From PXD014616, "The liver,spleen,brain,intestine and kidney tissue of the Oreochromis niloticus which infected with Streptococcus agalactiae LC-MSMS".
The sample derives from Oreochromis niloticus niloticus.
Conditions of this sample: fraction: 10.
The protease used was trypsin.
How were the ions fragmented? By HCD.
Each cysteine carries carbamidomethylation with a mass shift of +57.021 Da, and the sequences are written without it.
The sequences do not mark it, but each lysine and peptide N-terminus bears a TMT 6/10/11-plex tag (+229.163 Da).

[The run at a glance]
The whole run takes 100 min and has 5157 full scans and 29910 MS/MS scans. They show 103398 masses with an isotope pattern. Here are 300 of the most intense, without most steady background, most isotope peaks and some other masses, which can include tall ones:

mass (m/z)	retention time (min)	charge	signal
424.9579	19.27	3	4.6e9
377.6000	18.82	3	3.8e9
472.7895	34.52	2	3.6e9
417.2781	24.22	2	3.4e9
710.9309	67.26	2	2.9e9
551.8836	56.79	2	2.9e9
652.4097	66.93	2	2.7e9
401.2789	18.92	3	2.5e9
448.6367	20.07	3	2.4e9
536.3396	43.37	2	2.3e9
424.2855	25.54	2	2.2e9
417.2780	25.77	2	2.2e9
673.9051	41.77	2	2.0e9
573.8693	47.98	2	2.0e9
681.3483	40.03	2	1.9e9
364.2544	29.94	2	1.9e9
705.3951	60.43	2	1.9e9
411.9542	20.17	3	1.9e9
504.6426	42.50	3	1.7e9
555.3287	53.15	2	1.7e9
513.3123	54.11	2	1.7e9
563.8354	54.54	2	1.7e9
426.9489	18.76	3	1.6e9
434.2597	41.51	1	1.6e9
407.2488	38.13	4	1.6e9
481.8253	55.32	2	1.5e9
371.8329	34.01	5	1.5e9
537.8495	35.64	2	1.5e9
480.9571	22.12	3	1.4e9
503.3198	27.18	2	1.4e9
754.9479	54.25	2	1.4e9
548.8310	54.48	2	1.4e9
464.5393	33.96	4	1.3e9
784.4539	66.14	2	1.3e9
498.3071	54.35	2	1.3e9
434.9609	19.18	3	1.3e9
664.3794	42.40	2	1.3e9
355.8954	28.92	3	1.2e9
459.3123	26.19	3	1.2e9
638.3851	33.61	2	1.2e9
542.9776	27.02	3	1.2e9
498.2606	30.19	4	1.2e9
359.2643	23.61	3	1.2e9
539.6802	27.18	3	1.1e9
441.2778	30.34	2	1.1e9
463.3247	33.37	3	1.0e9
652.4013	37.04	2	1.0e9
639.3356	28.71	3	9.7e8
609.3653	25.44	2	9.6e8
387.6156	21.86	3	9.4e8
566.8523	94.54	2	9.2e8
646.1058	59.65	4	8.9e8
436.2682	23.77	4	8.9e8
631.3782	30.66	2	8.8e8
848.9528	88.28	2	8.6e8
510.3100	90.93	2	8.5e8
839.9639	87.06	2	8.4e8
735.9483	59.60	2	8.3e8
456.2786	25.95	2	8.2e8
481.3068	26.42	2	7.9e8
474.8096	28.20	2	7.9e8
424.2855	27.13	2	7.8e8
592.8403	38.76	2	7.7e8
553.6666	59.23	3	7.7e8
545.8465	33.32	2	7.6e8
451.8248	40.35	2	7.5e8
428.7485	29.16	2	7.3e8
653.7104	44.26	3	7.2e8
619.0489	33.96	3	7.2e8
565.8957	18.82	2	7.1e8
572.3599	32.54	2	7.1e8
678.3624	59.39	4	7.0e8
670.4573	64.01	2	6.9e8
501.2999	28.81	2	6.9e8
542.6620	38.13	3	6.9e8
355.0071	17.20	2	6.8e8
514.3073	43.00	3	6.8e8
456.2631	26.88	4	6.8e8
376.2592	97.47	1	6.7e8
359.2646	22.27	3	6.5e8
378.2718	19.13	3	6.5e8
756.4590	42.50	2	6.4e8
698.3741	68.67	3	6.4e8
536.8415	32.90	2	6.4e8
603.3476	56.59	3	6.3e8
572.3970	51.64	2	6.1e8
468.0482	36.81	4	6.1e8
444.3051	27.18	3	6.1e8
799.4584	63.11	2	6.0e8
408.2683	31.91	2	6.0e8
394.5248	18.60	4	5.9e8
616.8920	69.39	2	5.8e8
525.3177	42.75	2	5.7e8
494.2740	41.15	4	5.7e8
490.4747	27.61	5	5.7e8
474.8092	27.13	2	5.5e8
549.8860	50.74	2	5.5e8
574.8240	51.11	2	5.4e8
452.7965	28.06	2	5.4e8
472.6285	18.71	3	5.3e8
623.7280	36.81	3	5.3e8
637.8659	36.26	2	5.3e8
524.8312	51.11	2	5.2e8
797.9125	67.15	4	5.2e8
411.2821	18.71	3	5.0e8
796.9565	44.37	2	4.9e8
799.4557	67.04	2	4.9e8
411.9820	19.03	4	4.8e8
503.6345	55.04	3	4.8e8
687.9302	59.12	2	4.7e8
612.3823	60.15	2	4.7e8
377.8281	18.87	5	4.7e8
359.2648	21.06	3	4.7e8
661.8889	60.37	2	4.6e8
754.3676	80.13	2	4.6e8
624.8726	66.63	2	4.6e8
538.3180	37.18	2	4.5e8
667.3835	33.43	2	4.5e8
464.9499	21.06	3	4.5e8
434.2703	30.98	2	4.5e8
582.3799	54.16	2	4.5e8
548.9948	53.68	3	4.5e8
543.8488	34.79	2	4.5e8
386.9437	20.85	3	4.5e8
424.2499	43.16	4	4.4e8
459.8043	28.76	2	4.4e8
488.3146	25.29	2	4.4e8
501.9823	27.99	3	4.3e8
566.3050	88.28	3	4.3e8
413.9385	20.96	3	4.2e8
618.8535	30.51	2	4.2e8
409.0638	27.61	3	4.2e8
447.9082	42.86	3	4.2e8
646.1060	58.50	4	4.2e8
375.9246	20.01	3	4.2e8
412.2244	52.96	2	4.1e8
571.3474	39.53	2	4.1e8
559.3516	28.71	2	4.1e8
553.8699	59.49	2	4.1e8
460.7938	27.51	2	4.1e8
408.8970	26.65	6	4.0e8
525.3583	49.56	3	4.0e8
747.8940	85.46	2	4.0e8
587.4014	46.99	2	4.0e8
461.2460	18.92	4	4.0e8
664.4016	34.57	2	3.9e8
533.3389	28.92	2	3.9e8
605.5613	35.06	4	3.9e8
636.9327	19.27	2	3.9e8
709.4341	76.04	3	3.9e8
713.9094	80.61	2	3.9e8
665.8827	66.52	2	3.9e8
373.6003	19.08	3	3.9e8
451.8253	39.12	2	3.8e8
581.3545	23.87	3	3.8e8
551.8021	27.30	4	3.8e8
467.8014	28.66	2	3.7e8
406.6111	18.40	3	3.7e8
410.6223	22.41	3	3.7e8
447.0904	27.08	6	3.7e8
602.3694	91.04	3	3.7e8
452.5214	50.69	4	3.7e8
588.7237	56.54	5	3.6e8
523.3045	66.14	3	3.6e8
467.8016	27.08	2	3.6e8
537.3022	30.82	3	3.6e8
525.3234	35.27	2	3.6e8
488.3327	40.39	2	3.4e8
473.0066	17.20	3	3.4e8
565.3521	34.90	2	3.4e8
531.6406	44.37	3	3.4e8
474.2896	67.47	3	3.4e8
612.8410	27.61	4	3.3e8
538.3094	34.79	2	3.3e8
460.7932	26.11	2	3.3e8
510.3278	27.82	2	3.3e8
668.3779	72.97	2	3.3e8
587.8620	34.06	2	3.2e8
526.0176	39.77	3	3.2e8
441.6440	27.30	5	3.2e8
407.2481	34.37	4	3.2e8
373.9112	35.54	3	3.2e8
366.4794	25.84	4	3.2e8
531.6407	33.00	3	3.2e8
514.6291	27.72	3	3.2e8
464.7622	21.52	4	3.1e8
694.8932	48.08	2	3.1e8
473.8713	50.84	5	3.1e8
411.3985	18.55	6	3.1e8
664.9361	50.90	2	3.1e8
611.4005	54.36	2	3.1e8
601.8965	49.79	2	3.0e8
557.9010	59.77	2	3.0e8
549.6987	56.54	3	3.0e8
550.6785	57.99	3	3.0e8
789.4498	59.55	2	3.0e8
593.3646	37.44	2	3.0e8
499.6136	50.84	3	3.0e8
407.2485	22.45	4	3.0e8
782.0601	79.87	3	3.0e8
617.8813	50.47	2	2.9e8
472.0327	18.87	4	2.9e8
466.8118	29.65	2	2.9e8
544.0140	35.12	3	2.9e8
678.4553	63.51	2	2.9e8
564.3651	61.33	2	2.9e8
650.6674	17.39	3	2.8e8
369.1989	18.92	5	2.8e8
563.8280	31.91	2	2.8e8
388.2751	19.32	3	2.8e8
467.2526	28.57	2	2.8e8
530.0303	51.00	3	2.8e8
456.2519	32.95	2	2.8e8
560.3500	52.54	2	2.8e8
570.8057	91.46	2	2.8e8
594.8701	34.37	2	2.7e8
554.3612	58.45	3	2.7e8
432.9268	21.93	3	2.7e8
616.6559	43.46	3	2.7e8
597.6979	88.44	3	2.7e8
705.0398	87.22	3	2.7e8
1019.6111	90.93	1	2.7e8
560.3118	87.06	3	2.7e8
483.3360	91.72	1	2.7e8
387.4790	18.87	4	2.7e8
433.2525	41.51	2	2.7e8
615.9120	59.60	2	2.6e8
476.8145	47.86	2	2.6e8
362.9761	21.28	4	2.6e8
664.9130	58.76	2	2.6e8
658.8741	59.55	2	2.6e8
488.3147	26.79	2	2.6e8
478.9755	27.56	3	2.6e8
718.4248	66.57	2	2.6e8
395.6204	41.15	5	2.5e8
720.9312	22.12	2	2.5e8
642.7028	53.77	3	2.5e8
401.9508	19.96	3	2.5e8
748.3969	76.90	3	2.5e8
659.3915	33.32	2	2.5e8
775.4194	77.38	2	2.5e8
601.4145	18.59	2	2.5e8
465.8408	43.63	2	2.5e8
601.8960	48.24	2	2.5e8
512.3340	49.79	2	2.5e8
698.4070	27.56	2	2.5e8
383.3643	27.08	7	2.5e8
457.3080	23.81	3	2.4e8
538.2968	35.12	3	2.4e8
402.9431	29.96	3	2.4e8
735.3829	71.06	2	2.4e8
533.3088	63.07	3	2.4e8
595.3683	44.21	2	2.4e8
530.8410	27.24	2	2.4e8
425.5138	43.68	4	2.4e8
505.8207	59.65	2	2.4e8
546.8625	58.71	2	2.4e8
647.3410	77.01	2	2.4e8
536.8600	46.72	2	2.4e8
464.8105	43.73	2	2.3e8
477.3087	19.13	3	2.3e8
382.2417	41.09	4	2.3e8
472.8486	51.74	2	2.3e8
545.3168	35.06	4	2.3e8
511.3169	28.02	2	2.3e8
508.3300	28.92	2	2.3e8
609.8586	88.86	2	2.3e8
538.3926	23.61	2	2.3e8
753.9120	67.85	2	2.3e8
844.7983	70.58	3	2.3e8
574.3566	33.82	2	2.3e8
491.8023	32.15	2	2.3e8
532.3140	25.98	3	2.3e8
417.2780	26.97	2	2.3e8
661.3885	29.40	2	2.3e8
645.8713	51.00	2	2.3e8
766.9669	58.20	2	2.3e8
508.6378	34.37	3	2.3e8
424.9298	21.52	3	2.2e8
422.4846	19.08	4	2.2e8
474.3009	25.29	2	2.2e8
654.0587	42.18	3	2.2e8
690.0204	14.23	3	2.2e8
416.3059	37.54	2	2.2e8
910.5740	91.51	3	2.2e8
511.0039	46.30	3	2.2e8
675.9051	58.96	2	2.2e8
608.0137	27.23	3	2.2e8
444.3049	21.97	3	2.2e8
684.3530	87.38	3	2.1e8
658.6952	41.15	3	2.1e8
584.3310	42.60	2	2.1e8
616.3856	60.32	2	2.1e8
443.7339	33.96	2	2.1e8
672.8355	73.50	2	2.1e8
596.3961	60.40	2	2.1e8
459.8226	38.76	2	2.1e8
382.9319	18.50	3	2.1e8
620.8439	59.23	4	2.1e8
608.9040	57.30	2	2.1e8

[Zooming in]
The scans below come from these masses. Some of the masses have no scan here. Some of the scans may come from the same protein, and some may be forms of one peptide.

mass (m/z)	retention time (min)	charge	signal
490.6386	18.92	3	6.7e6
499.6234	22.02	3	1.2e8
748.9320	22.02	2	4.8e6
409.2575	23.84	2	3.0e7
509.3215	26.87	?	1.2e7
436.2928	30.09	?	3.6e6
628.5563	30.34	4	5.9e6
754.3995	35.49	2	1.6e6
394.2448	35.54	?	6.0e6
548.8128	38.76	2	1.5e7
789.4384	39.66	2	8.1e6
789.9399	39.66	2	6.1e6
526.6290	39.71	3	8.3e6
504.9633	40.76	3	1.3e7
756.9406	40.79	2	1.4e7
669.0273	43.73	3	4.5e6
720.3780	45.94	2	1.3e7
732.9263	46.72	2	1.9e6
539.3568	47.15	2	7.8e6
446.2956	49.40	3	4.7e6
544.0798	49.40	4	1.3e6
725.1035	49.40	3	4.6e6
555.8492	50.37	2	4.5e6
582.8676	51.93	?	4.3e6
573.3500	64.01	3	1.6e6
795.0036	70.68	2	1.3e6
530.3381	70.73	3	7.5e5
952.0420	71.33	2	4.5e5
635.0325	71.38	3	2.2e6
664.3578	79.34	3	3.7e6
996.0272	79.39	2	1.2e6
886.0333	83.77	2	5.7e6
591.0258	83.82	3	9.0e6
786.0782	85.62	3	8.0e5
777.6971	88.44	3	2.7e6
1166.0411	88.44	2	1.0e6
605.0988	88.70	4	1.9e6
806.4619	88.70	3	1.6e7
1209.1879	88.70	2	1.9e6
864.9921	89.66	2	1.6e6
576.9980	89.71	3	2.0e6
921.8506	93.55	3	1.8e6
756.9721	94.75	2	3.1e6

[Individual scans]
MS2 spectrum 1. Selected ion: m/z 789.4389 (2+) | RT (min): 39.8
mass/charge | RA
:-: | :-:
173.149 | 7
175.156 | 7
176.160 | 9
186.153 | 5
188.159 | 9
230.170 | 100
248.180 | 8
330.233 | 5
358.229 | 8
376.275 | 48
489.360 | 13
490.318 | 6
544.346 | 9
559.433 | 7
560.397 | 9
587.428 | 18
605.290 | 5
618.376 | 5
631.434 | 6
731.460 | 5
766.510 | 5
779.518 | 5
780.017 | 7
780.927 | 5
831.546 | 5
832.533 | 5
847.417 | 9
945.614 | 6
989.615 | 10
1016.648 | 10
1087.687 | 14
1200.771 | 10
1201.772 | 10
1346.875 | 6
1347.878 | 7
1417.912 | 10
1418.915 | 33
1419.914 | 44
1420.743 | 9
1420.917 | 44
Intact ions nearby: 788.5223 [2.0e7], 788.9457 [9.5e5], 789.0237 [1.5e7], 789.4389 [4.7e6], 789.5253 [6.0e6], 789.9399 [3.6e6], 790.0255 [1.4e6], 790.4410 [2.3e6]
Proposed peptide: QCSIEIQNK, secure, 99%
Interpreted peaks:
230.170  whole tag
330.233  a1
358.229  b1
376.275  y1
490.318  y2
605.290  b3
618.376  y3
731.460  y4
780.927  p-NH3++
847.417  b5

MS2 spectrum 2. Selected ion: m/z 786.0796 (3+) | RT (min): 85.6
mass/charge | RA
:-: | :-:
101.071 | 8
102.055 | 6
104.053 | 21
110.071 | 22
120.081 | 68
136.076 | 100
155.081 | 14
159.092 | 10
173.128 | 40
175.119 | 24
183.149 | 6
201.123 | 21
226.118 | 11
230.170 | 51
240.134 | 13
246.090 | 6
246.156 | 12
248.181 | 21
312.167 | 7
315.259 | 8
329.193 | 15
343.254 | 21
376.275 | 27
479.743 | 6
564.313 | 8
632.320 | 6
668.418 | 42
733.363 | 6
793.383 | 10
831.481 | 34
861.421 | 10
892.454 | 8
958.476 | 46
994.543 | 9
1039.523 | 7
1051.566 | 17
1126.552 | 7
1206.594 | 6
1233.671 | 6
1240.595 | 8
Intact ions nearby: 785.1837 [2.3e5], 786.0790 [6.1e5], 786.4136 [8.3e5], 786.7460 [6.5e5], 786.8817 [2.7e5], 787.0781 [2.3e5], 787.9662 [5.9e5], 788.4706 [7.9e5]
Proposed peptide: LPLDYYGVTFPGATTAMPGR, secure, 99%
Interpreted peaks:
104.053  imm(M)
120.081  imm(F)
136.076  imm(Y)
155.081  internal-PG
173.128  internal-VT-CO
175.119  y1
201.123  internal-VT
226.118  internal-PGA
230.170  whole tag
312.167  y3-NH3
315.259  a1
329.193  y3
343.254  b1
479.743  y10++
632.320  y6
668.418  b4
733.363  y7
831.481  b5
861.421  y9
958.476  y10
994.543  b6
1051.566  b7
1206.594  y12
1233.671  b9-H2O

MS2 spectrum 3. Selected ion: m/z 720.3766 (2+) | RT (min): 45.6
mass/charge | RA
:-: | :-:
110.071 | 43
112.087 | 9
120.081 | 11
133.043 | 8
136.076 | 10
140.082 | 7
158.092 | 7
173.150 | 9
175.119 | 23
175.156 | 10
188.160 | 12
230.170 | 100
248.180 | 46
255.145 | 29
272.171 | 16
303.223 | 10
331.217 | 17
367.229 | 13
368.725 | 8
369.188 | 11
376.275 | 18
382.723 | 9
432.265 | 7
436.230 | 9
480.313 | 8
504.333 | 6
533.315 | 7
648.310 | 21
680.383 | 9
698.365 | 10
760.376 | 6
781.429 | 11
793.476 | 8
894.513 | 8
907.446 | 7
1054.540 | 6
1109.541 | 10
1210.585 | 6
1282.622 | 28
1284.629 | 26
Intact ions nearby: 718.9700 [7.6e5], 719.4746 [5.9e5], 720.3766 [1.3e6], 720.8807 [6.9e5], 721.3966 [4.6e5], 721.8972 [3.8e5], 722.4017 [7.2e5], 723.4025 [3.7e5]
Proposed peptide: TTTFTLCNPR, secure, 99%
Interpreted peaks:
112.087  imm(R-NH3)
120.081  imm(F)
133.043  imm(C(cam))
158.092  y1-NH3
175.119  y1
230.170  whole tag
255.145  y2-NH3
272.171  y2
303.223  a1
331.217  b1
369.188  y3-NH3
432.265  b2
533.315  b3
680.383  b4
760.376  y6
781.429  b5
894.513  b6
907.446  y7
1054.540  b7
1109.541  y9

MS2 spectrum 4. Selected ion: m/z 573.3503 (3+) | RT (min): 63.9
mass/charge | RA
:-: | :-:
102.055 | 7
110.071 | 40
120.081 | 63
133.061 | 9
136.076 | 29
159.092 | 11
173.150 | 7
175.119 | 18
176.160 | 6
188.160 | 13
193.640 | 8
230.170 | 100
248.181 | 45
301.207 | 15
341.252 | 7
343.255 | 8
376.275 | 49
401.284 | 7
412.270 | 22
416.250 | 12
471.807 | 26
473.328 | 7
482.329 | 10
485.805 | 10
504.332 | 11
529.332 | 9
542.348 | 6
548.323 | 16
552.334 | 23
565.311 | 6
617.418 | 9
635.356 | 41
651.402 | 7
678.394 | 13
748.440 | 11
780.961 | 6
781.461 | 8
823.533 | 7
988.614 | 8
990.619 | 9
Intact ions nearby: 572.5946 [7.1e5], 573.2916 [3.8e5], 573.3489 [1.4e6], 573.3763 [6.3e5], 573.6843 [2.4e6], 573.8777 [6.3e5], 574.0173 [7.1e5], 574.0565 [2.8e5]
Proposed peptide: RLPLNFLSGDK, probable, 95%
Interpreted peaks:
120.081  imm(F)
193.640  b1++
230.170  whole tag
376.275  y1
412.270  b5++
482.329  b2-NH3
485.805  b6++
542.348  b7++
548.323  y3
635.356  y4
748.440  y5
823.533  b5

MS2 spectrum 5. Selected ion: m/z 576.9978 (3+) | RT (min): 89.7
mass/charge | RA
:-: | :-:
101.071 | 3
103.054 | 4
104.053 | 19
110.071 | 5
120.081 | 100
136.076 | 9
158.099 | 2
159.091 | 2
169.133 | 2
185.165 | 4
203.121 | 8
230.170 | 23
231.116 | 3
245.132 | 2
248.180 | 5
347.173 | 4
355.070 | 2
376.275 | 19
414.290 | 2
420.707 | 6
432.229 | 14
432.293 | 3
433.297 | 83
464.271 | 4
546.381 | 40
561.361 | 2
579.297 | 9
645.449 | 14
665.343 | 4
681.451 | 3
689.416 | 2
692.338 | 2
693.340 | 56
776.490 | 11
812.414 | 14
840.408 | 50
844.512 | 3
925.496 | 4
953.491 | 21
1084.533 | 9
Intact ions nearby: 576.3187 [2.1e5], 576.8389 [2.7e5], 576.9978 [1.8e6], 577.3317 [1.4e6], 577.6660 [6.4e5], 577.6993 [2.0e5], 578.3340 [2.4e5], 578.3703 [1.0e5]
Proposed peptide: SDFNFLMVLGK, probable, 90% / SDFNFIMVLGK, outside chance, 5%
Interpreted peaks (first sequence):
104.053  imm(M)
120.081  imm(F)
203.121  internal-MV-CO
230.170  whole tag
231.116  internal-MV
245.132  internal-LM
376.275  y1
432.229  b2
433.297  y2
546.381  y3
579.297  b3
645.449  y4
665.343  a4
693.340  b4
776.490  y5
812.414  a5
840.408  b5
925.496  a6
953.491  b6
1084.533  b7

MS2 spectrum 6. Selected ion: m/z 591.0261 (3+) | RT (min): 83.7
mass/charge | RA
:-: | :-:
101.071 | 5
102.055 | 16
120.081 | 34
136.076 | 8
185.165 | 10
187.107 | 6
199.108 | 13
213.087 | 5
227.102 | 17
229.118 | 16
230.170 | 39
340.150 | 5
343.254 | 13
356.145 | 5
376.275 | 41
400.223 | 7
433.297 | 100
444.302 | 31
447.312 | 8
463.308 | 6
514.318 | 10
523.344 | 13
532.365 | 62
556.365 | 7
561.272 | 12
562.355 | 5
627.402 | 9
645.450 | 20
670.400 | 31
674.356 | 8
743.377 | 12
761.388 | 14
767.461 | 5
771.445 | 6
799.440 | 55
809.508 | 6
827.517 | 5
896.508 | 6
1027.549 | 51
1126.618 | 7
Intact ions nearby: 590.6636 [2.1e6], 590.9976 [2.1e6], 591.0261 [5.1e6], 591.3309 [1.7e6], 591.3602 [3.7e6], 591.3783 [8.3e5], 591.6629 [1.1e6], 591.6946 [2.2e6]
Proposed peptide: ITPEEIDVLVGK, secure, 99%
Interpreted peaks:
102.055  imm(E)
199.108  internal-TP
227.102  internal-PE
229.118  internal-ID
230.170  whole tag
343.254  b1
356.145  internal-PEE
376.275  y1
433.297  y2
444.302  b2
523.344  b3-H2O
532.365  y3
645.450  y4
670.400  b4
771.445  a5
799.440  b5
1027.549  b7
1126.618  b8

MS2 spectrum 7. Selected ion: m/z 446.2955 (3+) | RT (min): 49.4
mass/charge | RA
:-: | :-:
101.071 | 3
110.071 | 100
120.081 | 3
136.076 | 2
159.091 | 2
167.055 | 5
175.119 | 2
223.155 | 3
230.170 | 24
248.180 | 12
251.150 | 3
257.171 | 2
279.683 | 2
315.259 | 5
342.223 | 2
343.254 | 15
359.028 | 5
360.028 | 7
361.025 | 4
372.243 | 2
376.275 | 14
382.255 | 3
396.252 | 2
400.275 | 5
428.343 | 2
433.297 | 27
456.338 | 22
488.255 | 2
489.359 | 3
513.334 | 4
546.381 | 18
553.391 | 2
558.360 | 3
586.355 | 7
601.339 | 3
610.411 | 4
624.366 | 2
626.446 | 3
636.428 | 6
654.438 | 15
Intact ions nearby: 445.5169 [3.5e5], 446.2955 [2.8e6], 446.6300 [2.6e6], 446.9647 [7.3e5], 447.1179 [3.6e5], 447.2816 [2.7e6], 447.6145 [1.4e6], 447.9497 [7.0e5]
Proposed peptide: LLPTHLGK, secure, 99%
Interpreted peaks:
110.071  imm(H)
223.155  internal-HL-CO
230.170  whole tag
251.150  internal-HL
315.259  a1
342.223  y4++
343.254  b1
376.275  y1
396.252  b5++
428.343  a2
433.297  y2
456.338  b2
546.381  y3
553.391  b3
626.446  a4
636.428  b4-H2O
654.438  b4

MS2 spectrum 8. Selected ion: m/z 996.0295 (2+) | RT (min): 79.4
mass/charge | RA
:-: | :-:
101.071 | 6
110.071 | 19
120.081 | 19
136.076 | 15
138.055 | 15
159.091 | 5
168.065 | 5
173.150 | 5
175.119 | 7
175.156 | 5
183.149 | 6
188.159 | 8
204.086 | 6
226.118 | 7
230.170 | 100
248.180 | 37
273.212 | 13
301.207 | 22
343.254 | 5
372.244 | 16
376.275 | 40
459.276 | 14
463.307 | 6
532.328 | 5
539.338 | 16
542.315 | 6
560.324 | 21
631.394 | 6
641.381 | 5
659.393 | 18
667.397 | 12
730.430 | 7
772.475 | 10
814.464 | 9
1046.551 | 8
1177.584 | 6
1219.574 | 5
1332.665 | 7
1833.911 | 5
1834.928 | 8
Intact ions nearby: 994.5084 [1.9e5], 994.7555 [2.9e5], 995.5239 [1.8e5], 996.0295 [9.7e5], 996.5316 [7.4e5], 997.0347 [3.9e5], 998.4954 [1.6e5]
Proposed peptide: AASTVLCNMFQYK, secure, 99%
Interpreted peaks:
101.071  imm(Q)
120.081  imm(F)
136.076  imm(Y)
230.170  whole tag
273.212  a1
301.207  b1
372.244  b2
376.275  y1
459.276  b3
532.328  a4
539.338  y2
542.315  b4-H2O
560.324  b4
631.394  a5
641.381  b5-H2O
659.393  b5
667.397  y3
772.475  b6
814.464  y4
1046.551  b8
1177.584  b9
1219.574  y7
1332.665  y8

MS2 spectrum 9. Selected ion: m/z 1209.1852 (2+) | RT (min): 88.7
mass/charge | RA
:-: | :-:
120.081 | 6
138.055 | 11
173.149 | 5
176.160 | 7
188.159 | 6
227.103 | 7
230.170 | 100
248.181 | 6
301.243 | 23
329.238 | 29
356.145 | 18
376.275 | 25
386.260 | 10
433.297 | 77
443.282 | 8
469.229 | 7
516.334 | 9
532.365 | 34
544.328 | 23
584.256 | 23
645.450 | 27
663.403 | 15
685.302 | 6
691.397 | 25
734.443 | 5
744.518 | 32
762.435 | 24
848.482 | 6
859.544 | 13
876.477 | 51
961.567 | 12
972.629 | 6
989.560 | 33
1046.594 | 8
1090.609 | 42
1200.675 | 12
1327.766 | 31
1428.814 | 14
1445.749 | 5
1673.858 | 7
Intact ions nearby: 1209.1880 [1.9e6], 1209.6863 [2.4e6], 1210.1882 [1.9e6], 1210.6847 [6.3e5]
Against scan 6, the neutral mass is about 646.30 Da heavier. Shared peaks include that scan's y1, y2, y3 and y4. Moved by the same mass: that scan's b1 to 989.560 (b8 here), b2 to 1090.609 (b9 here), b5 to 1445.749 (b12 here), b7 to 1673.858 (b14 here).
Proposed peptide: VGGTFANITPEEIDVLVGK, secure, 99%
Interpreted peaks:
120.081  imm(F)
227.103  internal-PE
230.170  whole tag
301.243  a1
329.238  b1
356.145  internal-PEE
376.275  y1
386.260  b2
433.297  y2
443.282  b3
469.229  internal-PEEI
516.334  a4
532.365  y3
544.328  b4
584.256  internal-PEEID
645.450  y4
663.403  a5
691.397  b5
734.443  a6
744.518  y5
762.435  b6
848.482  a7
859.544  y6
876.477  b7
961.567  a8
972.629  y7
989.560  b8
1090.609  b9
1200.675  p-NH3++
1327.766  y10
1428.814  y11
1445.749  b12
1673.858  b14

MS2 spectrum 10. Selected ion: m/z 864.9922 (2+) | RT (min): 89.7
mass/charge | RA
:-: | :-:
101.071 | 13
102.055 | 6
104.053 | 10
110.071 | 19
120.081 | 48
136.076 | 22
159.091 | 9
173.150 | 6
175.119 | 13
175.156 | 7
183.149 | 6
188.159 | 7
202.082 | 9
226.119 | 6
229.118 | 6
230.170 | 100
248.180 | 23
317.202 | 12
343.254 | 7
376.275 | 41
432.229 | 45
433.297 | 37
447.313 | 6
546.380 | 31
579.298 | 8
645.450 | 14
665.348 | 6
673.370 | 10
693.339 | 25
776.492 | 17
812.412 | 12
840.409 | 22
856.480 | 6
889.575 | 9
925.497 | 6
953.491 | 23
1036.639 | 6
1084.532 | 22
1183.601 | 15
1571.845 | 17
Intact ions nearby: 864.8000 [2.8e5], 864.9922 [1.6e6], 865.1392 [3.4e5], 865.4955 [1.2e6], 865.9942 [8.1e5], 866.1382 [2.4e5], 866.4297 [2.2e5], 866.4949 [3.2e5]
Same neutral mass as scan 5, in a different charge state and at about the same time. The peaks in common include scan 5's b5, b6, b7, y1, y2, y3, y4 and y5.
Proposed peptide: SDFNFLMVLGK, probable, 90% / SDFNFIMVLGK, outside chance, 5%
Interpreted peaks (first sequence):
104.053  imm(M)
120.081  imm(F)
230.170  whole tag
317.202  b1
376.275  y1
432.229  b2
433.297  y2
546.380  y3
579.298  b3
645.450  y4
665.348  a4
693.339  b4
776.492  y5
812.412  a5
840.409  b5
856.480  p-NH3++
889.575  y6
925.497  a6
953.491  b6
1036.639  y7
1084.532  b7
1183.601  b8

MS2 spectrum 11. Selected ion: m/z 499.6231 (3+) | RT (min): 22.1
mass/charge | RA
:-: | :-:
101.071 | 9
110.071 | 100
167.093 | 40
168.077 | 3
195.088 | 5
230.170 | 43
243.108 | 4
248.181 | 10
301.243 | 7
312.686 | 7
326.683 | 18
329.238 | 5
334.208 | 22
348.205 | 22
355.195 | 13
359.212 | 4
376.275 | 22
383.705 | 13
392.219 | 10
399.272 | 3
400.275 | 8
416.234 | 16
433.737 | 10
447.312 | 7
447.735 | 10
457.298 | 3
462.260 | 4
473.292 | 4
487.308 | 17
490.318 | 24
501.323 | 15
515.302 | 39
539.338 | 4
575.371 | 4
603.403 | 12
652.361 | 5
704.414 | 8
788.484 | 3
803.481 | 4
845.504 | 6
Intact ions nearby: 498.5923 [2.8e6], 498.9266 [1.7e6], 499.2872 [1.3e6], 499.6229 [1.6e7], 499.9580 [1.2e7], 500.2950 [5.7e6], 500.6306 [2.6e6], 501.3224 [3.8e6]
Proposed peptide: EGVHGGQLNK, secure, 99%
Interpreted peaks:
101.071  imm(Q)
110.071  imm(H)
167.093  internal-HG-CO
195.088  internal-HG
230.170  whole tag
243.108  internal-GGQ
326.683  b4++
355.195  b5++
359.212  b1
376.275  y1
383.705  b6++
416.234  b2
447.735  b7++
473.292  y2-NH3
487.308  a3
490.318  y2
515.302  b3
603.403  y3
652.361  b4
788.484  y5
845.504  y6

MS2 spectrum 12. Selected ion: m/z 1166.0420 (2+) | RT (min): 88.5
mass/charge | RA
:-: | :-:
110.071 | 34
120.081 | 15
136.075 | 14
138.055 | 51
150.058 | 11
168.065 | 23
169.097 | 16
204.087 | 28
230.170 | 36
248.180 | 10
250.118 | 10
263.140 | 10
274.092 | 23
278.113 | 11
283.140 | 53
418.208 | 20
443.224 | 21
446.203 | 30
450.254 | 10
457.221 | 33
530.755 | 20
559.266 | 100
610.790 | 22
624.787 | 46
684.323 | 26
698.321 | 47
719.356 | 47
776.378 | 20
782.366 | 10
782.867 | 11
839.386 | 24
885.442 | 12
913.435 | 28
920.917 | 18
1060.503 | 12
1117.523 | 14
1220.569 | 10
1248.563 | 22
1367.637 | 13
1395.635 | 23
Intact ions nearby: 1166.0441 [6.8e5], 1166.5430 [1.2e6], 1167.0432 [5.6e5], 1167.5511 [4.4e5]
Proposed peptide: GYGPDGHFGMFPANYVELM, secure, 99%
Interpreted peaks:
110.071  imm(H)
120.081  imm(F)
136.075  imm(Y)
150.058  y1
169.097  internal-PA
230.170  whole tag
250.118  internal-NY-CO
263.140  y2
278.113  internal-NY
283.140  internal-PAN
446.203  internal-PANY
450.254  b2
559.266  b9++
624.787  b10++
698.321  b11++
719.356  b5
776.378  b6
782.366  b13++
782.867  b13++ 13C
885.442  a7
913.435  b7
920.917  b15++
1060.503  b8
1117.523  b9
1220.569  a10
1248.563  b10
1367.637  a11
1395.635  b11

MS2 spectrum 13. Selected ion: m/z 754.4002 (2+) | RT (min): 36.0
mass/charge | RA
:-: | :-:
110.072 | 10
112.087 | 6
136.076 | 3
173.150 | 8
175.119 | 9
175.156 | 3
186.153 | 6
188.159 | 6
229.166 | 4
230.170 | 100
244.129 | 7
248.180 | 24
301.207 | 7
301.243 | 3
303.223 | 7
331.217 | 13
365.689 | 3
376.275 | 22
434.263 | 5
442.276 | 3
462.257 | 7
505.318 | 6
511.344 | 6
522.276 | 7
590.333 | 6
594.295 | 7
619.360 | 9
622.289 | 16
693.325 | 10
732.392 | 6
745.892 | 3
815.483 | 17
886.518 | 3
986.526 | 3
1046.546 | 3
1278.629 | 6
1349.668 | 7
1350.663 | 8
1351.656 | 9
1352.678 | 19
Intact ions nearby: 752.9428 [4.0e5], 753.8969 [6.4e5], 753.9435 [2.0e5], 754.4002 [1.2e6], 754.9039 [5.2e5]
Proposed peptide: TMCAPVNEK, probable, 95%
Interpreted peaks:
230.170  whole tag
303.223  a1
331.217  b1
376.275  y1
434.263  a2
462.257  b2
505.318  y2
594.295  a3
619.360  y3
622.289  b3
693.325  b4
745.892  p-NH3++
815.483  y5
886.518  y6
1046.546  y7

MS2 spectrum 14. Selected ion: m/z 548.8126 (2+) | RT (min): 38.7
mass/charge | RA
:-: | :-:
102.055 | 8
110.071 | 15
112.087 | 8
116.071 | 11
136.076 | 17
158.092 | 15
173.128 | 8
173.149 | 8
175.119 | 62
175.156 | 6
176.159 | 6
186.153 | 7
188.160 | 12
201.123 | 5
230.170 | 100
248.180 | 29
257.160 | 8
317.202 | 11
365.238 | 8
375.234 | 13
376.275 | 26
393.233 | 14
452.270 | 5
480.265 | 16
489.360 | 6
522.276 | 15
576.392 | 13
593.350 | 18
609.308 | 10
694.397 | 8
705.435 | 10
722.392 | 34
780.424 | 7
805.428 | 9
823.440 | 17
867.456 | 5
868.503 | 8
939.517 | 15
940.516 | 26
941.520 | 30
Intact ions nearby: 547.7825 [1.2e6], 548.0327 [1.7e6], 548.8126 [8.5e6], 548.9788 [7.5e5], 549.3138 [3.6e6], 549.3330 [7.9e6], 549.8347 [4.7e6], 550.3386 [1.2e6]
Proposed peptide: SYLESLR, uncertain, 45%
Interpreted peaks:
102.055  imm(E)
112.087  imm(R-NH3)
136.076  imm(Y)
158.092  y1-NH3
175.119  y1
230.170  whole tag
317.202  b1
375.234  y3
452.270  a2
480.265  b2
593.350  b3
694.397  a4
722.392  b4
780.424  y6

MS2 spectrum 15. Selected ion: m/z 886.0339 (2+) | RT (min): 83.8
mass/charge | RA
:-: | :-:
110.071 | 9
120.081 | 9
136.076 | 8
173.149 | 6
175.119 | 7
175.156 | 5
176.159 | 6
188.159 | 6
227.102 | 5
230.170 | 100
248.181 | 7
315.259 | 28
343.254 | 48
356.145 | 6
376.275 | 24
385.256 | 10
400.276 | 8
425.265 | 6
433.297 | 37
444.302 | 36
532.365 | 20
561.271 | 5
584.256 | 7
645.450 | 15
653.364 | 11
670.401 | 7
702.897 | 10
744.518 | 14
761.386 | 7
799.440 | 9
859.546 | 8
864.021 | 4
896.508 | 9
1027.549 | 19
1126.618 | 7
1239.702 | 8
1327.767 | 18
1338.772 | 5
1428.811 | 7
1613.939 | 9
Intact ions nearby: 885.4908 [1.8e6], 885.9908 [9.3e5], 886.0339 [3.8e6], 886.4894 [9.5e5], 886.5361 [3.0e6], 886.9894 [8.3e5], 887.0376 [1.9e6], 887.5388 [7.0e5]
The same neutral mass as scan 6, at another charge and at about the same time. Shared peaks include scan 6's b4, b5, b7, b8, y1, y2, y3 and y4.
Proposed peptide: ITPEEIDVLVGK, secure, 99%
Interpreted peaks:
227.102  internal-PE
230.170  whole tag
315.259  a1
343.254  b1
356.145  internal-PEE
376.275  y1
433.297  y2
444.302  b2
532.365  y3
584.256  internal-PEEID
645.450  y4
670.401  b4
744.518  y5
799.440  b5
859.546  y6
1027.549  b7
1126.618  b8
1239.702  b9
1327.767  y10
1338.772  b10
1428.811  y11

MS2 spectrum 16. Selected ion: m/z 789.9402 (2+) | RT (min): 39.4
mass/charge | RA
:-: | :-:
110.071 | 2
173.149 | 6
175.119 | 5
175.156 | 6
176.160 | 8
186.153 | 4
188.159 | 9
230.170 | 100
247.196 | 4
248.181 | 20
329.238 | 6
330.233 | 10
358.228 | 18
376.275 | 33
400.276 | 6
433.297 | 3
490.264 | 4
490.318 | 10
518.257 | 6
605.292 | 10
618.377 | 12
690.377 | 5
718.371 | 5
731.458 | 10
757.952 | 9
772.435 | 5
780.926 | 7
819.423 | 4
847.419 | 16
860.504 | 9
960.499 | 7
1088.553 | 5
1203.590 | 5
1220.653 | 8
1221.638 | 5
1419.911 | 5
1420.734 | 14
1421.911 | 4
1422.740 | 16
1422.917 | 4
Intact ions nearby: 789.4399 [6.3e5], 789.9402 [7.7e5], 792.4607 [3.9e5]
Proposed peptide: QCSIEIQNK at M+1, secure, 99%
Interpreted peaks:
230.170  whole tag
330.233  a1
358.228  b1
376.275  y1
490.264  a2
490.318  y2
518.257  b2
605.292  b3
618.377  y3
690.377  a4
718.371  b4
731.458  y4
780.926  p-NH3++
819.423  a5
847.419  b5
860.504  y5
960.499  b6
1088.553  b7
1220.653  y8

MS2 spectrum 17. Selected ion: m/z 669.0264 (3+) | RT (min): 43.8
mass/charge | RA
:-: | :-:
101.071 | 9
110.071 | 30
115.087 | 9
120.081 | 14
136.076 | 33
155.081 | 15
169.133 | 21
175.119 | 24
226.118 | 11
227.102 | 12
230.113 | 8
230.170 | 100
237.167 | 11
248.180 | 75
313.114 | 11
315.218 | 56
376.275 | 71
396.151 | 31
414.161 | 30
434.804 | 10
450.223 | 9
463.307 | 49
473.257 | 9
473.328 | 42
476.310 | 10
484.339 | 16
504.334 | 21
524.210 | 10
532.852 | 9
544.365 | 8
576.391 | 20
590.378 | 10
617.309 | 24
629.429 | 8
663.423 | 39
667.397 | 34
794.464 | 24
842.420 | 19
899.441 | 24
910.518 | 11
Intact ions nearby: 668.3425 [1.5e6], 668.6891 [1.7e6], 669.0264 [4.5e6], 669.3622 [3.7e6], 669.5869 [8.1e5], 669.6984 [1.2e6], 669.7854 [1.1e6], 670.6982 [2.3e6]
Proposed peptide: QDSGPQGPVGSVYQK, secure, 99%
Interpreted peaks:
101.071  imm(Q)
136.076  imm(Y)
230.170  whole tag
376.275  y1
473.257  b2
504.334  y2
617.309  b4
667.397  y3
842.420  b6
899.441  b7
910.518  y6

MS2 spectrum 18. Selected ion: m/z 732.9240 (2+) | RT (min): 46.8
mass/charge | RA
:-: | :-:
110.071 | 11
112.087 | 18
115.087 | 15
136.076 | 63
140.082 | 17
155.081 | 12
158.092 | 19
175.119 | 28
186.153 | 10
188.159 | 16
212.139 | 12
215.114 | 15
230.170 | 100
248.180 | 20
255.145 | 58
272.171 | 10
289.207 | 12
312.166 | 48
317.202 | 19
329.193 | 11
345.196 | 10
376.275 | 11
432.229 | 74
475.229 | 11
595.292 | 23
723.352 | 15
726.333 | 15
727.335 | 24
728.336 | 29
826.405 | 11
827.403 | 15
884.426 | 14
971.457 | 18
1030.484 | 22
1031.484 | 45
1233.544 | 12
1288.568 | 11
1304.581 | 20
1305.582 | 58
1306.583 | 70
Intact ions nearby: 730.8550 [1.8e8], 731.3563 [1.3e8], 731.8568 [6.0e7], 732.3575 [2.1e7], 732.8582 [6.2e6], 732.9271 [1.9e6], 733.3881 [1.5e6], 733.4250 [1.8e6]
Proposed peptide: SGPALPPEAALGR, uncertain, 45%
Interpreted peaks:
112.087  imm(R-NH3)
158.092  y1-NH3
175.119  y1
215.114  y2-NH3
230.170  whole tag
289.207  a1
317.202  b1

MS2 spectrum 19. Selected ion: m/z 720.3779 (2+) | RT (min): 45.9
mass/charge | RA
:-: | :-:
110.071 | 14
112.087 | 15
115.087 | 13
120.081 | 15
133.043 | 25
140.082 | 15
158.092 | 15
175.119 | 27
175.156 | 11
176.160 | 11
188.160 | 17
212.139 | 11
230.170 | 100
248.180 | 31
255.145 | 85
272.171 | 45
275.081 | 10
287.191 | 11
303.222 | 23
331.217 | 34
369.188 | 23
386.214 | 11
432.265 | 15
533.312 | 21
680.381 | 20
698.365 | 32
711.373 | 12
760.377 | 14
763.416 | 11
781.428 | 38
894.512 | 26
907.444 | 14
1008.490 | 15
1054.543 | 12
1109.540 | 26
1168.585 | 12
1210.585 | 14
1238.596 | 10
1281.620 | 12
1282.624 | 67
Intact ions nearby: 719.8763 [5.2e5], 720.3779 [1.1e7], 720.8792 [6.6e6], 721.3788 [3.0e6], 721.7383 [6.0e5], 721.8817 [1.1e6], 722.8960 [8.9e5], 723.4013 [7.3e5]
Same precursor as scan 3 and at about the same time. The peaks in common include scan 3's b5, b6, b7, y1, y2, y6, y7 and y9.
Proposed peptide: TTTFTLCNPR, secure, 99%
Interpreted peaks:
112.087  imm(R-NH3)
120.081  imm(F)
133.043  imm(C(cam))
158.092  y1-NH3
175.119  y1
230.170  whole tag
255.145  y2-NH3
272.171  y2
275.081  internal-CN
303.222  a1
331.217  b1
369.188  y3-NH3
386.214  y3
432.265  b2
533.312  b3
680.381  b4
711.373  p-H2O++
760.377  y6
763.416  b5-H2O
781.428  b5
894.512  b6
907.444  y7
1008.490  y8
1054.543  b7
1109.540  y9
1168.585  b8

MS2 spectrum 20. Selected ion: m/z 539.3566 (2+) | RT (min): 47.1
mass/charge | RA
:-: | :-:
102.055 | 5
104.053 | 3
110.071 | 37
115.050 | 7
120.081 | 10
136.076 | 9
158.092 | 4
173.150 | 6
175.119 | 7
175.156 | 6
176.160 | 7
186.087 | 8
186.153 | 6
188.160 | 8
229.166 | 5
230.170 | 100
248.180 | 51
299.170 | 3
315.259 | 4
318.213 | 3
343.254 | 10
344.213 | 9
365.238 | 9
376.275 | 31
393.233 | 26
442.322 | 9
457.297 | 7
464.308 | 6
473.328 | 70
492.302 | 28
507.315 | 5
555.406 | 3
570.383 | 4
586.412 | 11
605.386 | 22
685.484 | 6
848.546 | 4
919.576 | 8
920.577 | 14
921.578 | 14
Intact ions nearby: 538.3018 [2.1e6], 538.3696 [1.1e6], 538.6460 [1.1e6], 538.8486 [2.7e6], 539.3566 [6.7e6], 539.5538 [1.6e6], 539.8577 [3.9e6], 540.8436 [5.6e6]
Proposed peptide: no confident match

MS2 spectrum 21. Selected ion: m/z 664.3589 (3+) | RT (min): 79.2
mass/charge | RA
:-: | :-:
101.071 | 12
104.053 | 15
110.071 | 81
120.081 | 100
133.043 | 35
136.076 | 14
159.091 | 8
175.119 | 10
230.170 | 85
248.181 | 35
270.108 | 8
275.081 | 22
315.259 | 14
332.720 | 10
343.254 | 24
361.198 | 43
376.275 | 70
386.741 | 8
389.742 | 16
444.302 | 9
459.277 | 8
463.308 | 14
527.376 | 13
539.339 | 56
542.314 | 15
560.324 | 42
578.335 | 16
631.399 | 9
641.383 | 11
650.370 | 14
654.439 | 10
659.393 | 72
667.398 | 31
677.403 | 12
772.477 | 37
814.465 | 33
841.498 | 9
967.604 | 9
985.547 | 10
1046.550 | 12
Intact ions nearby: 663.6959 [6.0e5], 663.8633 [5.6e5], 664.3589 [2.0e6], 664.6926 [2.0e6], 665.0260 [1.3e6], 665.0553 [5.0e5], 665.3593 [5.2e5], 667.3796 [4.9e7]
Same neutral mass as scan 8, at another charge and at about the same time. Shared peaks include scan 8's b4, b5, b6, b8, y1, y2, y3 and y4.
Proposed peptide: AASTVLCNMFQYK, probable, 90%
Interpreted peaks:
101.071  imm(Q)
104.053  imm(M)
120.081  imm(F)
133.043  imm(C(cam))
136.076  imm(Y)
230.170  whole tag
275.081  internal-CN
376.275  y1
459.277  b3
539.339  y2
542.314  b4-H2O
560.324  b4
631.399  a5
641.383  b5-H2O
650.370  y3-NH3
659.393  b5
667.398  y3
772.477  b6
814.465  y4
1046.550  b8

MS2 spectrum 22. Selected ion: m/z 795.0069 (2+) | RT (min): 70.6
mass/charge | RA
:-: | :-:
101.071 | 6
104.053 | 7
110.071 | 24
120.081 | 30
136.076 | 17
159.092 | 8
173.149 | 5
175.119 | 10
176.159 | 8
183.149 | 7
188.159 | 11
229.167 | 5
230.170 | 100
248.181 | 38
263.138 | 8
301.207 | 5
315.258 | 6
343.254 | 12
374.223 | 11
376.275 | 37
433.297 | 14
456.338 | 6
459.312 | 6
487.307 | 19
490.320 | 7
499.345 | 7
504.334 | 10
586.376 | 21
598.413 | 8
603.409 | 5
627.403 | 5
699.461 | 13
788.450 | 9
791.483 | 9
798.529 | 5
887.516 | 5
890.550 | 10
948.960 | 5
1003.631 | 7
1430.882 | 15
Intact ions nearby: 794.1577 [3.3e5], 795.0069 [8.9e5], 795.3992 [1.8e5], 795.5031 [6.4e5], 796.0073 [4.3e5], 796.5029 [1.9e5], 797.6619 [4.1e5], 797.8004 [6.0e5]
Proposed peptide: GSLVIVSSLAGK, secure, 99%
Interpreted peaks:
230.170  whole tag
374.223  b2
376.275  y1
433.297  y2
459.312  a3
487.307  b3
504.334  y3
586.376  b4
699.461  b5
791.483  y6
798.529  b6
890.550  y7
1003.631  y8

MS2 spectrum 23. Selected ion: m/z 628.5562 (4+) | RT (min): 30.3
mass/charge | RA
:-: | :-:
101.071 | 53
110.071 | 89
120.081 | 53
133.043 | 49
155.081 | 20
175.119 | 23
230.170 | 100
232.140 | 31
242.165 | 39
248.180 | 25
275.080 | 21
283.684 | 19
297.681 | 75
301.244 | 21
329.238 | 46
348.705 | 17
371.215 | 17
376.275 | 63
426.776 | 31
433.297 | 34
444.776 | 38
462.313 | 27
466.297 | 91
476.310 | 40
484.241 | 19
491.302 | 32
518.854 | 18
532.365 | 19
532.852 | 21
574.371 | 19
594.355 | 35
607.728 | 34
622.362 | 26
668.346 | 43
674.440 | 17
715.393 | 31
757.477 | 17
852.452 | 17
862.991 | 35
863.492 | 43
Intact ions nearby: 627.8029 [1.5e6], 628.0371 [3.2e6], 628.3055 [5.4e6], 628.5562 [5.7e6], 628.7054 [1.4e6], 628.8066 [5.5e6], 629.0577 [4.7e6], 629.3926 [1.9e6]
Proposed peptide: no confident match

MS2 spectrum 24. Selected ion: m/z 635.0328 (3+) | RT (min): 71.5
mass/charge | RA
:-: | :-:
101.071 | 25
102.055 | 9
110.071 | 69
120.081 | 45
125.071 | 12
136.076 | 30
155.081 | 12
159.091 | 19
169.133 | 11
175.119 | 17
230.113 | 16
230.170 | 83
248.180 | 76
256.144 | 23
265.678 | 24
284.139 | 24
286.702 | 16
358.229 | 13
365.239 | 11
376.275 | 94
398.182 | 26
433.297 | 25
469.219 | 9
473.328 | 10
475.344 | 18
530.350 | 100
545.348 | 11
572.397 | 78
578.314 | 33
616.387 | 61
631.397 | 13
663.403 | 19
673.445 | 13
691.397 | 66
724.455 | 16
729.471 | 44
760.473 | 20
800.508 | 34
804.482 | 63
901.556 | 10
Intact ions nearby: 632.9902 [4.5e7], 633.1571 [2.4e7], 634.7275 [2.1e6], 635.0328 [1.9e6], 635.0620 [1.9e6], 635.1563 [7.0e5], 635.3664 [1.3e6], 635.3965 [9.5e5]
Proposed peptide: QYGIIPWNATPGK, secure, 99%
Interpreted peaks:
101.071  imm(Q)
136.076  imm(Y)
159.091  imm(W)
230.170  whole tag
265.678  y3++
358.229  b1
376.275  y1
398.182  internal-PWN
433.297  y2
469.219  internal-PWNA
530.350  y3
578.314  b3
631.397  y4
663.403  a4
691.397  b4
804.482  b5
Probable second peptide in the scan: LTTALATQLSTPVK [z=3] - y2 475.344, b3 545.348, y3 572.397, b4 616.387, y4 673.445, b5 729.471, y5 760.473, b6 800.508, b7 901.556

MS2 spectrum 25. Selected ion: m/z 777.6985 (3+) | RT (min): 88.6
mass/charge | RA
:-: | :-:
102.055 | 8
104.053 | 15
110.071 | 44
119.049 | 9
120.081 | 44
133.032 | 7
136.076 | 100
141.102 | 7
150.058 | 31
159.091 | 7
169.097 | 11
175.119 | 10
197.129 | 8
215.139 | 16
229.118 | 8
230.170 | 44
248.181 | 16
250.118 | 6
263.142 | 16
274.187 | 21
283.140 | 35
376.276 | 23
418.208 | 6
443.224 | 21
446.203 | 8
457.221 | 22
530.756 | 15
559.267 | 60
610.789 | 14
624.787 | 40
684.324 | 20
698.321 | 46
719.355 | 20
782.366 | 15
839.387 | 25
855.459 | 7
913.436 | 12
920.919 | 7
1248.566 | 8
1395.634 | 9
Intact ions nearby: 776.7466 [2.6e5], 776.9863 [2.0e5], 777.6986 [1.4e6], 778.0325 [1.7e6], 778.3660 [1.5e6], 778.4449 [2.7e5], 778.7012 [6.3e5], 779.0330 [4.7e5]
The same neutral mass as scan 12, at another charge and at about the same time. The peaks in common include scan 12's b10, b10++, b11, b11++, b13++, b15++, y1 and y2.
Proposed peptide: GYGPDGHFGMFPANYVELM, secure, 99%
Interpreted peaks:
102.055  imm(E)
104.053  imm(M)
110.071  imm(H)
120.081  imm(F)
136.076  imm(Y)
141.102  internal-PA-CO
150.058  y1
169.097  internal-PA
229.118  internal-VE
230.170  whole tag
263.142  y2
283.140  internal-PAN
446.203  internal-PANY
457.221  b7++
530.756  b8++
559.267  b9++
624.787  b10++
698.321  b11++
719.355  b5
782.366  b13++
913.436  b7
920.919  b15++
1248.566  b10
1395.634  b11

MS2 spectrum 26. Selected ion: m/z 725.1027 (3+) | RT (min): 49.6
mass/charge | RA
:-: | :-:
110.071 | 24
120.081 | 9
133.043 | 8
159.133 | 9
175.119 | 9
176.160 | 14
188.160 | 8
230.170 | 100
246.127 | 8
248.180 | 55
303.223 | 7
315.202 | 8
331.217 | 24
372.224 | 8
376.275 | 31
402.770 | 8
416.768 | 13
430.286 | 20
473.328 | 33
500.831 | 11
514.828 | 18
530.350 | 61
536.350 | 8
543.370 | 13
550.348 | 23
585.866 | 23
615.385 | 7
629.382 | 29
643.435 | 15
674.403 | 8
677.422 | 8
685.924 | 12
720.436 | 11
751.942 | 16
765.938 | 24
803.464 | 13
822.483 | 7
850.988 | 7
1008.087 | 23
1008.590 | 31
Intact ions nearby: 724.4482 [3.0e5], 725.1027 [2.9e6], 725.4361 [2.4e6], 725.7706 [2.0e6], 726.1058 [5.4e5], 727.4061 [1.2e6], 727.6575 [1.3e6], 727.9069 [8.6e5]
Proposed peptide: TSGKPVAASLCIGPK, secure, 99%
Interpreted peaks:
133.043  imm(C(cam))
230.170  whole tag
303.223  a1
331.217  b1
376.275  y1
416.768  b4++
473.328  y2
514.828  b6++
530.350  y3
550.348  b7++
585.866  b8++
629.382  b9++
643.435  y4
685.924  b10++
765.938  b11++
803.464  y5
822.483  b12++
850.988  b13++

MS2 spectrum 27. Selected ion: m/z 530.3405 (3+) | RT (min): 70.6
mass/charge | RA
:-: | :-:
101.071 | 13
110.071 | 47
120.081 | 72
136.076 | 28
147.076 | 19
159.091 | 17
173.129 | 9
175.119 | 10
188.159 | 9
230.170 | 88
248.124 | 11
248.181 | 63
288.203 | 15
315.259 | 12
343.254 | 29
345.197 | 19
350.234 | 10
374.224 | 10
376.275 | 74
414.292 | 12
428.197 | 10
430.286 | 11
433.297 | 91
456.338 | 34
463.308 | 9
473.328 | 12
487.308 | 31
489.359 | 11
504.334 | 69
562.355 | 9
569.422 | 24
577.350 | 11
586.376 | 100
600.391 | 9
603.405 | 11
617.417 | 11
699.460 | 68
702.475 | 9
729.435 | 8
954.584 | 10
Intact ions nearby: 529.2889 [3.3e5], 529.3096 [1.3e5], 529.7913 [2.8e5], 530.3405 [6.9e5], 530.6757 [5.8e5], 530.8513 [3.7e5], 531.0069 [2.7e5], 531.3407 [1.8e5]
Same neutral mass as scan 22, in a different charge state and at about the same time. Recurring here: scan 22's b2, b3, b4, b5, y1, y2 and y3.
Proposed peptide: GSLVIVSSLAGK, secure, 99%
Interpreted peaks:
230.170  whole tag
374.224  b2
376.275  y1
433.297  y2
487.308  b3
504.334  y3
586.376  b4
600.391  y4-NH3
617.417  y4
699.460  b5
954.584  b8-H2O

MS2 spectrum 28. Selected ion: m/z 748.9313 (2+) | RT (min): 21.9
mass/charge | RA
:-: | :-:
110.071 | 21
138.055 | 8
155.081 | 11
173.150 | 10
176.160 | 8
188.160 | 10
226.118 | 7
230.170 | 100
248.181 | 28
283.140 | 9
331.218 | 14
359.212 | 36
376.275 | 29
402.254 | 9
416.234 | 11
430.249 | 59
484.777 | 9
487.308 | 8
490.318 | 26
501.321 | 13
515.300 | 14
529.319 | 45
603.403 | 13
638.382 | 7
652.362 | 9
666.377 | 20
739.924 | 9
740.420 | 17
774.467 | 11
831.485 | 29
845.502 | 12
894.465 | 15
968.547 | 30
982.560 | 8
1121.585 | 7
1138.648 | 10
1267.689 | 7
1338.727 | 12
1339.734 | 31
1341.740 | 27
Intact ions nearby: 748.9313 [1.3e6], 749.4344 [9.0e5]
Same neutral mass as scan 11, in a different charge state and at about the same time. Shared peaks include that scan's b1, b2, b3, b4, y1, y2, y3 and y6.
Proposed peptide: EGVHGGQLNK, secure, 99%
Interpreted peaks:
110.071  imm(H)
230.170  whole tag
331.218  a1
359.212  b1
376.275  y1
416.234  b2
487.308  a3
490.318  y2
515.300  b3
603.403  y3
652.362  b4
739.924  p-H2O++
740.420  p-NH3++
845.502  y6
894.465  b7
982.560  y7
1121.585  b9
1138.648  y9

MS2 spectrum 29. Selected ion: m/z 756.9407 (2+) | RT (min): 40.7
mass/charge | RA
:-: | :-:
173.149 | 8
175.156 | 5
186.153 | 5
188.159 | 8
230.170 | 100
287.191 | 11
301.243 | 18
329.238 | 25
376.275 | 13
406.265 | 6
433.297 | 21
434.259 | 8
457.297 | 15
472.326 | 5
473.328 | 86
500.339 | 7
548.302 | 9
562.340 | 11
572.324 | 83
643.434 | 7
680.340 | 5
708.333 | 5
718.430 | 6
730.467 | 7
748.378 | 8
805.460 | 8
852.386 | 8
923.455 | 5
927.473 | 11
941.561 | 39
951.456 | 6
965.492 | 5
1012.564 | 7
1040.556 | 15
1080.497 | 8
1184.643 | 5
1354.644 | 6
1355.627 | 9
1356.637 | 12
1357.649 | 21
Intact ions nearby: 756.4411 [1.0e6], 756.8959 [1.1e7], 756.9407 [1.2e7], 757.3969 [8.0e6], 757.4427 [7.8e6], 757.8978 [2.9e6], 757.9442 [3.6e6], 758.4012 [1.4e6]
Proposed peptide: VQDPNSGLPK, secure, 99%
Interpreted peaks:
230.170  whole tag
301.243  a1
329.238  b1
376.275  y1
457.297  b2
473.328  y2
572.324  b3
643.434  y4
730.467  y5
927.473  b7
941.561  y7
1012.564  a8
1040.556  b8
1184.643  y9
Probable second peptide in the scan: GFNCSGVEGK [z=2] - y2 433.297, b2 434.259, b3 548.302, y3 562.340, b4 708.333, y5 718.430, y6 805.460, b6 852.386, b7 951.456, y7 965.492, b8 1080.497

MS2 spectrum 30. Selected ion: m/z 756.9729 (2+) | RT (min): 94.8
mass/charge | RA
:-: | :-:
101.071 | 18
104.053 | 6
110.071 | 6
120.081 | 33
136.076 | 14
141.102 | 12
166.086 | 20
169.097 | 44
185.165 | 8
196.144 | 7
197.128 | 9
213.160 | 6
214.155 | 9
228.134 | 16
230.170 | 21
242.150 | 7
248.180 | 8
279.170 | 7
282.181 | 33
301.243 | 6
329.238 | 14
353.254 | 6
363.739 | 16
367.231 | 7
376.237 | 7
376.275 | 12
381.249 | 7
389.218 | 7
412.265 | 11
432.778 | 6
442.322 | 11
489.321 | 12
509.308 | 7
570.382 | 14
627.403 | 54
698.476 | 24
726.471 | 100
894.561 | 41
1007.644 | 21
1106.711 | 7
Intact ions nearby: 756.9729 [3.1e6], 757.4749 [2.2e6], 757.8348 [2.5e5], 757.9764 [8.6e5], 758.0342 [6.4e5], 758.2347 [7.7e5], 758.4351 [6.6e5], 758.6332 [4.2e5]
Proposed peptide: VLQGVPALVQLF, secure, 99%
Interpreted peaks:
101.071  imm(Q)
120.081  imm(F)
141.102  internal-PA-CO
166.086  y1
169.097  internal-PA
185.165  internal-LV-CO
197.128  internal-VP
213.160  internal-LV
214.155  internal-LQ-CO
228.134  internal-VQ
230.170  whole tag
242.150  internal-LQ
279.170  y2
282.181  internal-PAL
301.243  a1
329.238  b1
381.249  internal-VPAL
389.218  y3-H2O
442.322  b2
509.308  internal-PALVQ
570.382  b3
627.403  b4
698.476  a5
726.471  b5
894.561  b7
1007.644  b8
1106.711  b9

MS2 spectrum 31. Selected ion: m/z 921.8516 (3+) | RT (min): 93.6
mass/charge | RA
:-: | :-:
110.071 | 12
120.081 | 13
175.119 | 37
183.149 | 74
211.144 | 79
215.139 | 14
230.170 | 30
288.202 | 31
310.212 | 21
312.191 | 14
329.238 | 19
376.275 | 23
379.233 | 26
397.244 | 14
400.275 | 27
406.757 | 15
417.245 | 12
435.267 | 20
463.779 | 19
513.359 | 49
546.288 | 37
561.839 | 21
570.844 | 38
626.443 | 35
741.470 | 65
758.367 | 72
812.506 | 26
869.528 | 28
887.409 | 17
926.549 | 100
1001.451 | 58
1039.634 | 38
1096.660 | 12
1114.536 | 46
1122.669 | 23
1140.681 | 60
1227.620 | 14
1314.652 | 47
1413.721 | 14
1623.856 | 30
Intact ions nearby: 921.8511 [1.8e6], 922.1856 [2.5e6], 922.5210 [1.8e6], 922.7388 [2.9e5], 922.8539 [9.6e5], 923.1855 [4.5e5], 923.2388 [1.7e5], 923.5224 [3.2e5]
Proposed peptide: VALIDAGGLTPLVSLLNEPDEELR, secure, 99%
Interpreted peaks:
175.119  y1
183.149  internal-PL-CO
211.144  internal-PL
215.139  internal-LT
230.170  whole tag
288.202  y2
310.212  internal-PLV
312.191  internal-LTP
329.238  b1
397.244  internal-PLVS
400.275  b2
417.245  y3
513.359  b3
546.288  y4
626.443  b4
741.470  b5
758.367  y6
812.506  b6
869.528  b7
887.409  y7
926.549  b8
1001.451  y8
1039.634  b9
1114.536  y9
1122.669  b10-H2O
1140.681  b10
1227.620  y10
1314.652  y11
1413.721  y12
1623.856  y14

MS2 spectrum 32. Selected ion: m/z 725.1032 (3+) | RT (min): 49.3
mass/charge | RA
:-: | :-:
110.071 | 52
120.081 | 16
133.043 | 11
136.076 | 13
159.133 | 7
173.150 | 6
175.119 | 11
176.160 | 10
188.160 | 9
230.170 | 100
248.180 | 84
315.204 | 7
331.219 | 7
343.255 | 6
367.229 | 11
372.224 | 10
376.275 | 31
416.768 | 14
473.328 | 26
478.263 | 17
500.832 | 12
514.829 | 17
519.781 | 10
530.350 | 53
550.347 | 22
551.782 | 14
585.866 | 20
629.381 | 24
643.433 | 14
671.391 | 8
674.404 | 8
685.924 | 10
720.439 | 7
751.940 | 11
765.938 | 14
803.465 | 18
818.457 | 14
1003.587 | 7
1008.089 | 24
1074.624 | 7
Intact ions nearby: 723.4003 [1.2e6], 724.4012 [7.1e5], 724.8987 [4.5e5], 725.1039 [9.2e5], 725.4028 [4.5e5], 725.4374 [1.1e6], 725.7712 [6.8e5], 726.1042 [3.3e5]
Same precursor as scan 26 and at about the same time. Shared peaks include that scan's b9++, b10++, b11++, y1, y2, y3, y4 and y5.
Proposed peptide: TSGKPVAASLCIGPK, secure, 99%
Interpreted peaks:
133.043  imm(C(cam))
230.170  whole tag
331.219  b1
376.275  y1
416.768  b4++
473.328  y2
514.829  b6++
530.350  y3
550.347  b7++
585.866  b8++
629.381  b9++
643.433  y4
671.391  y11++
685.924  b10++
765.938  b11++
803.465  y5
1003.587  y7
1074.624  y8

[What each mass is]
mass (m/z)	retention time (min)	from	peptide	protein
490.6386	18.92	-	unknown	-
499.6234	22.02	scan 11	EGVHGGQLNK	pfn2
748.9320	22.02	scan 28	EGVHGGQLNK	pfn2
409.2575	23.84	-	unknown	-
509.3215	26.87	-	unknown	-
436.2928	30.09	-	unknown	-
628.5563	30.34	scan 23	unknown	-
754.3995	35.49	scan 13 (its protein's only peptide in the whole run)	TMCAPVNEK	ccl19a.1 (rests on one peptide)
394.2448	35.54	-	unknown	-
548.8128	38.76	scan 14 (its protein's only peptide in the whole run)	SYLESLR (only a guess)	ARHGEF10L, if the peptide is right (rests on one peptide)
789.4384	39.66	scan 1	QCSIEIQNK	DELTA-sagatoxin-Srs1a (A0A669CK02)
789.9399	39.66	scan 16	QCSIEIQNK at M+1	DELTA-sagatoxin-Srs1a (A0A669CK02)
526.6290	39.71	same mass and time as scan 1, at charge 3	QCSIEIQNK	DELTA-sagatoxin-Srs1a (A0A669CK02)
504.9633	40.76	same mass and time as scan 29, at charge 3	VQDPNSGLPK	DBNL
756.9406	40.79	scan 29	VQDPNSGLPK	DBNL
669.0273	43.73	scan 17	QDSGPQGPVGSVYQK	DBNL
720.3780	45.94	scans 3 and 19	TTTFTLCNPR	DELTA-sagatoxin-Srs1a (A0A669CK02)
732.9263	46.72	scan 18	SGPALPPEAALGR (only a guess)	-
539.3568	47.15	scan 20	unknown	-
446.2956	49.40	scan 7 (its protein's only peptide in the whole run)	LLPTHLGK	Ribosomal L1 domain-containing protein 1 (I3KUS3) (rests on one peptide)
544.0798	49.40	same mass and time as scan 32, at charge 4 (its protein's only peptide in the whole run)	TSGKPVAASLCIGPK	Betaine--homocysteine S-methyltransferase 1 (I3KAP1) (rests on one peptide)
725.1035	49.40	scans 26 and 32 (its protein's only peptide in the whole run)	TSGKPVAASLCIGPK	Betaine--homocysteine S-methyltransferase 1 (I3KAP1) (rests on one peptide)
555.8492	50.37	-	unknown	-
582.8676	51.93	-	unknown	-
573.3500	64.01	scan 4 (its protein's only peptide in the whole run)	RLPLNFLSGDK	NAA15 (rests on one peptide)
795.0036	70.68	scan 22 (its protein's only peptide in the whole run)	GSLVIVSSLAGK	Hydroxysteroid (11-beta) dehydrogenase 1-like a (A0A669DNE5) (rests on one peptide)
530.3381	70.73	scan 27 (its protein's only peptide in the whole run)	GSLVIVSSLAGK	Hydroxysteroid (11-beta) dehydrogenase 1-like a (A0A669DNE5) (rests on one peptide)
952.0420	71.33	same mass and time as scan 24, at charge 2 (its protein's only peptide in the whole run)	QYGIIPWNATPGK	GPM6B (rests on one peptide)
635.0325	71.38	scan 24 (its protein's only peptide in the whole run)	QYGIIPWNATPGK	GPM6B (rests on one peptide)
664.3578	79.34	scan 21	AASTVLCNMFQYK	PKP3
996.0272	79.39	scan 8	AASTVLCNMFQYK	PKP3
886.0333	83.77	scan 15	ITPEEIDVLVGK	pfn2
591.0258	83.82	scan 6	ITPEEIDVLVGK	pfn2
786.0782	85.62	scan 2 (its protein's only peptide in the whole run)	LPLDYYGVTFPGATTAMPGR	Ubiquitin-associated protein 2 (I3K692) (rests on one peptide)
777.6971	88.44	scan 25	GYGPDGHFGMFPANYVELM	DBNL
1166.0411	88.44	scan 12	GYGPDGHFGMFPANYVELM	DBNL
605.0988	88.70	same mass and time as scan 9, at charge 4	VGGTFANITPEEIDVLVGK	pfn2
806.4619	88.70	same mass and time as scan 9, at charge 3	VGGTFANITPEEIDVLVGK	pfn2
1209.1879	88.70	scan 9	VGGTFANITPEEIDVLVGK	pfn2
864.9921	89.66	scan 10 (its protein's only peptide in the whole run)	SDFNFLMVLGK	PRKCB (rests on one peptide)
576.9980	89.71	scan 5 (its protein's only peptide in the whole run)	SDFNFLMVLGK	PRKCB (rests on one peptide)
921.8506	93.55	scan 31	VALIDAGGLTPLVSLLNEPDEELR	PKP3
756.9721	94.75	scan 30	VLQGVPALVQLF	PKP3

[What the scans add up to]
- Scans 1, 3, 16 and 19: 2 peptides of DELTA-sagatoxin-Srs1a (A0A669CK02). These scans cover residues 8-26 of its 164 residues.
- Scans 6, 9, 11, 15 and 28: 3 peptides of Profilin (pfn2, A0A669DVI7). These scans cover residues 35-53 and 116-125 of its 139 residues.
- Scans 8, 21, 30 and 31: 3 peptides of Plakophilin 3 (PKP3, I3J668). These scans cover residues 308-319, 346-369 and 699-711 of its 727 residues.
- Scans 12, 17, 25 and 29: 3 peptides of Drebrin-like b (DBNL, I3JWY8). These scans cover residues 69-78, 151-165 and 460-478 of its 478 residues.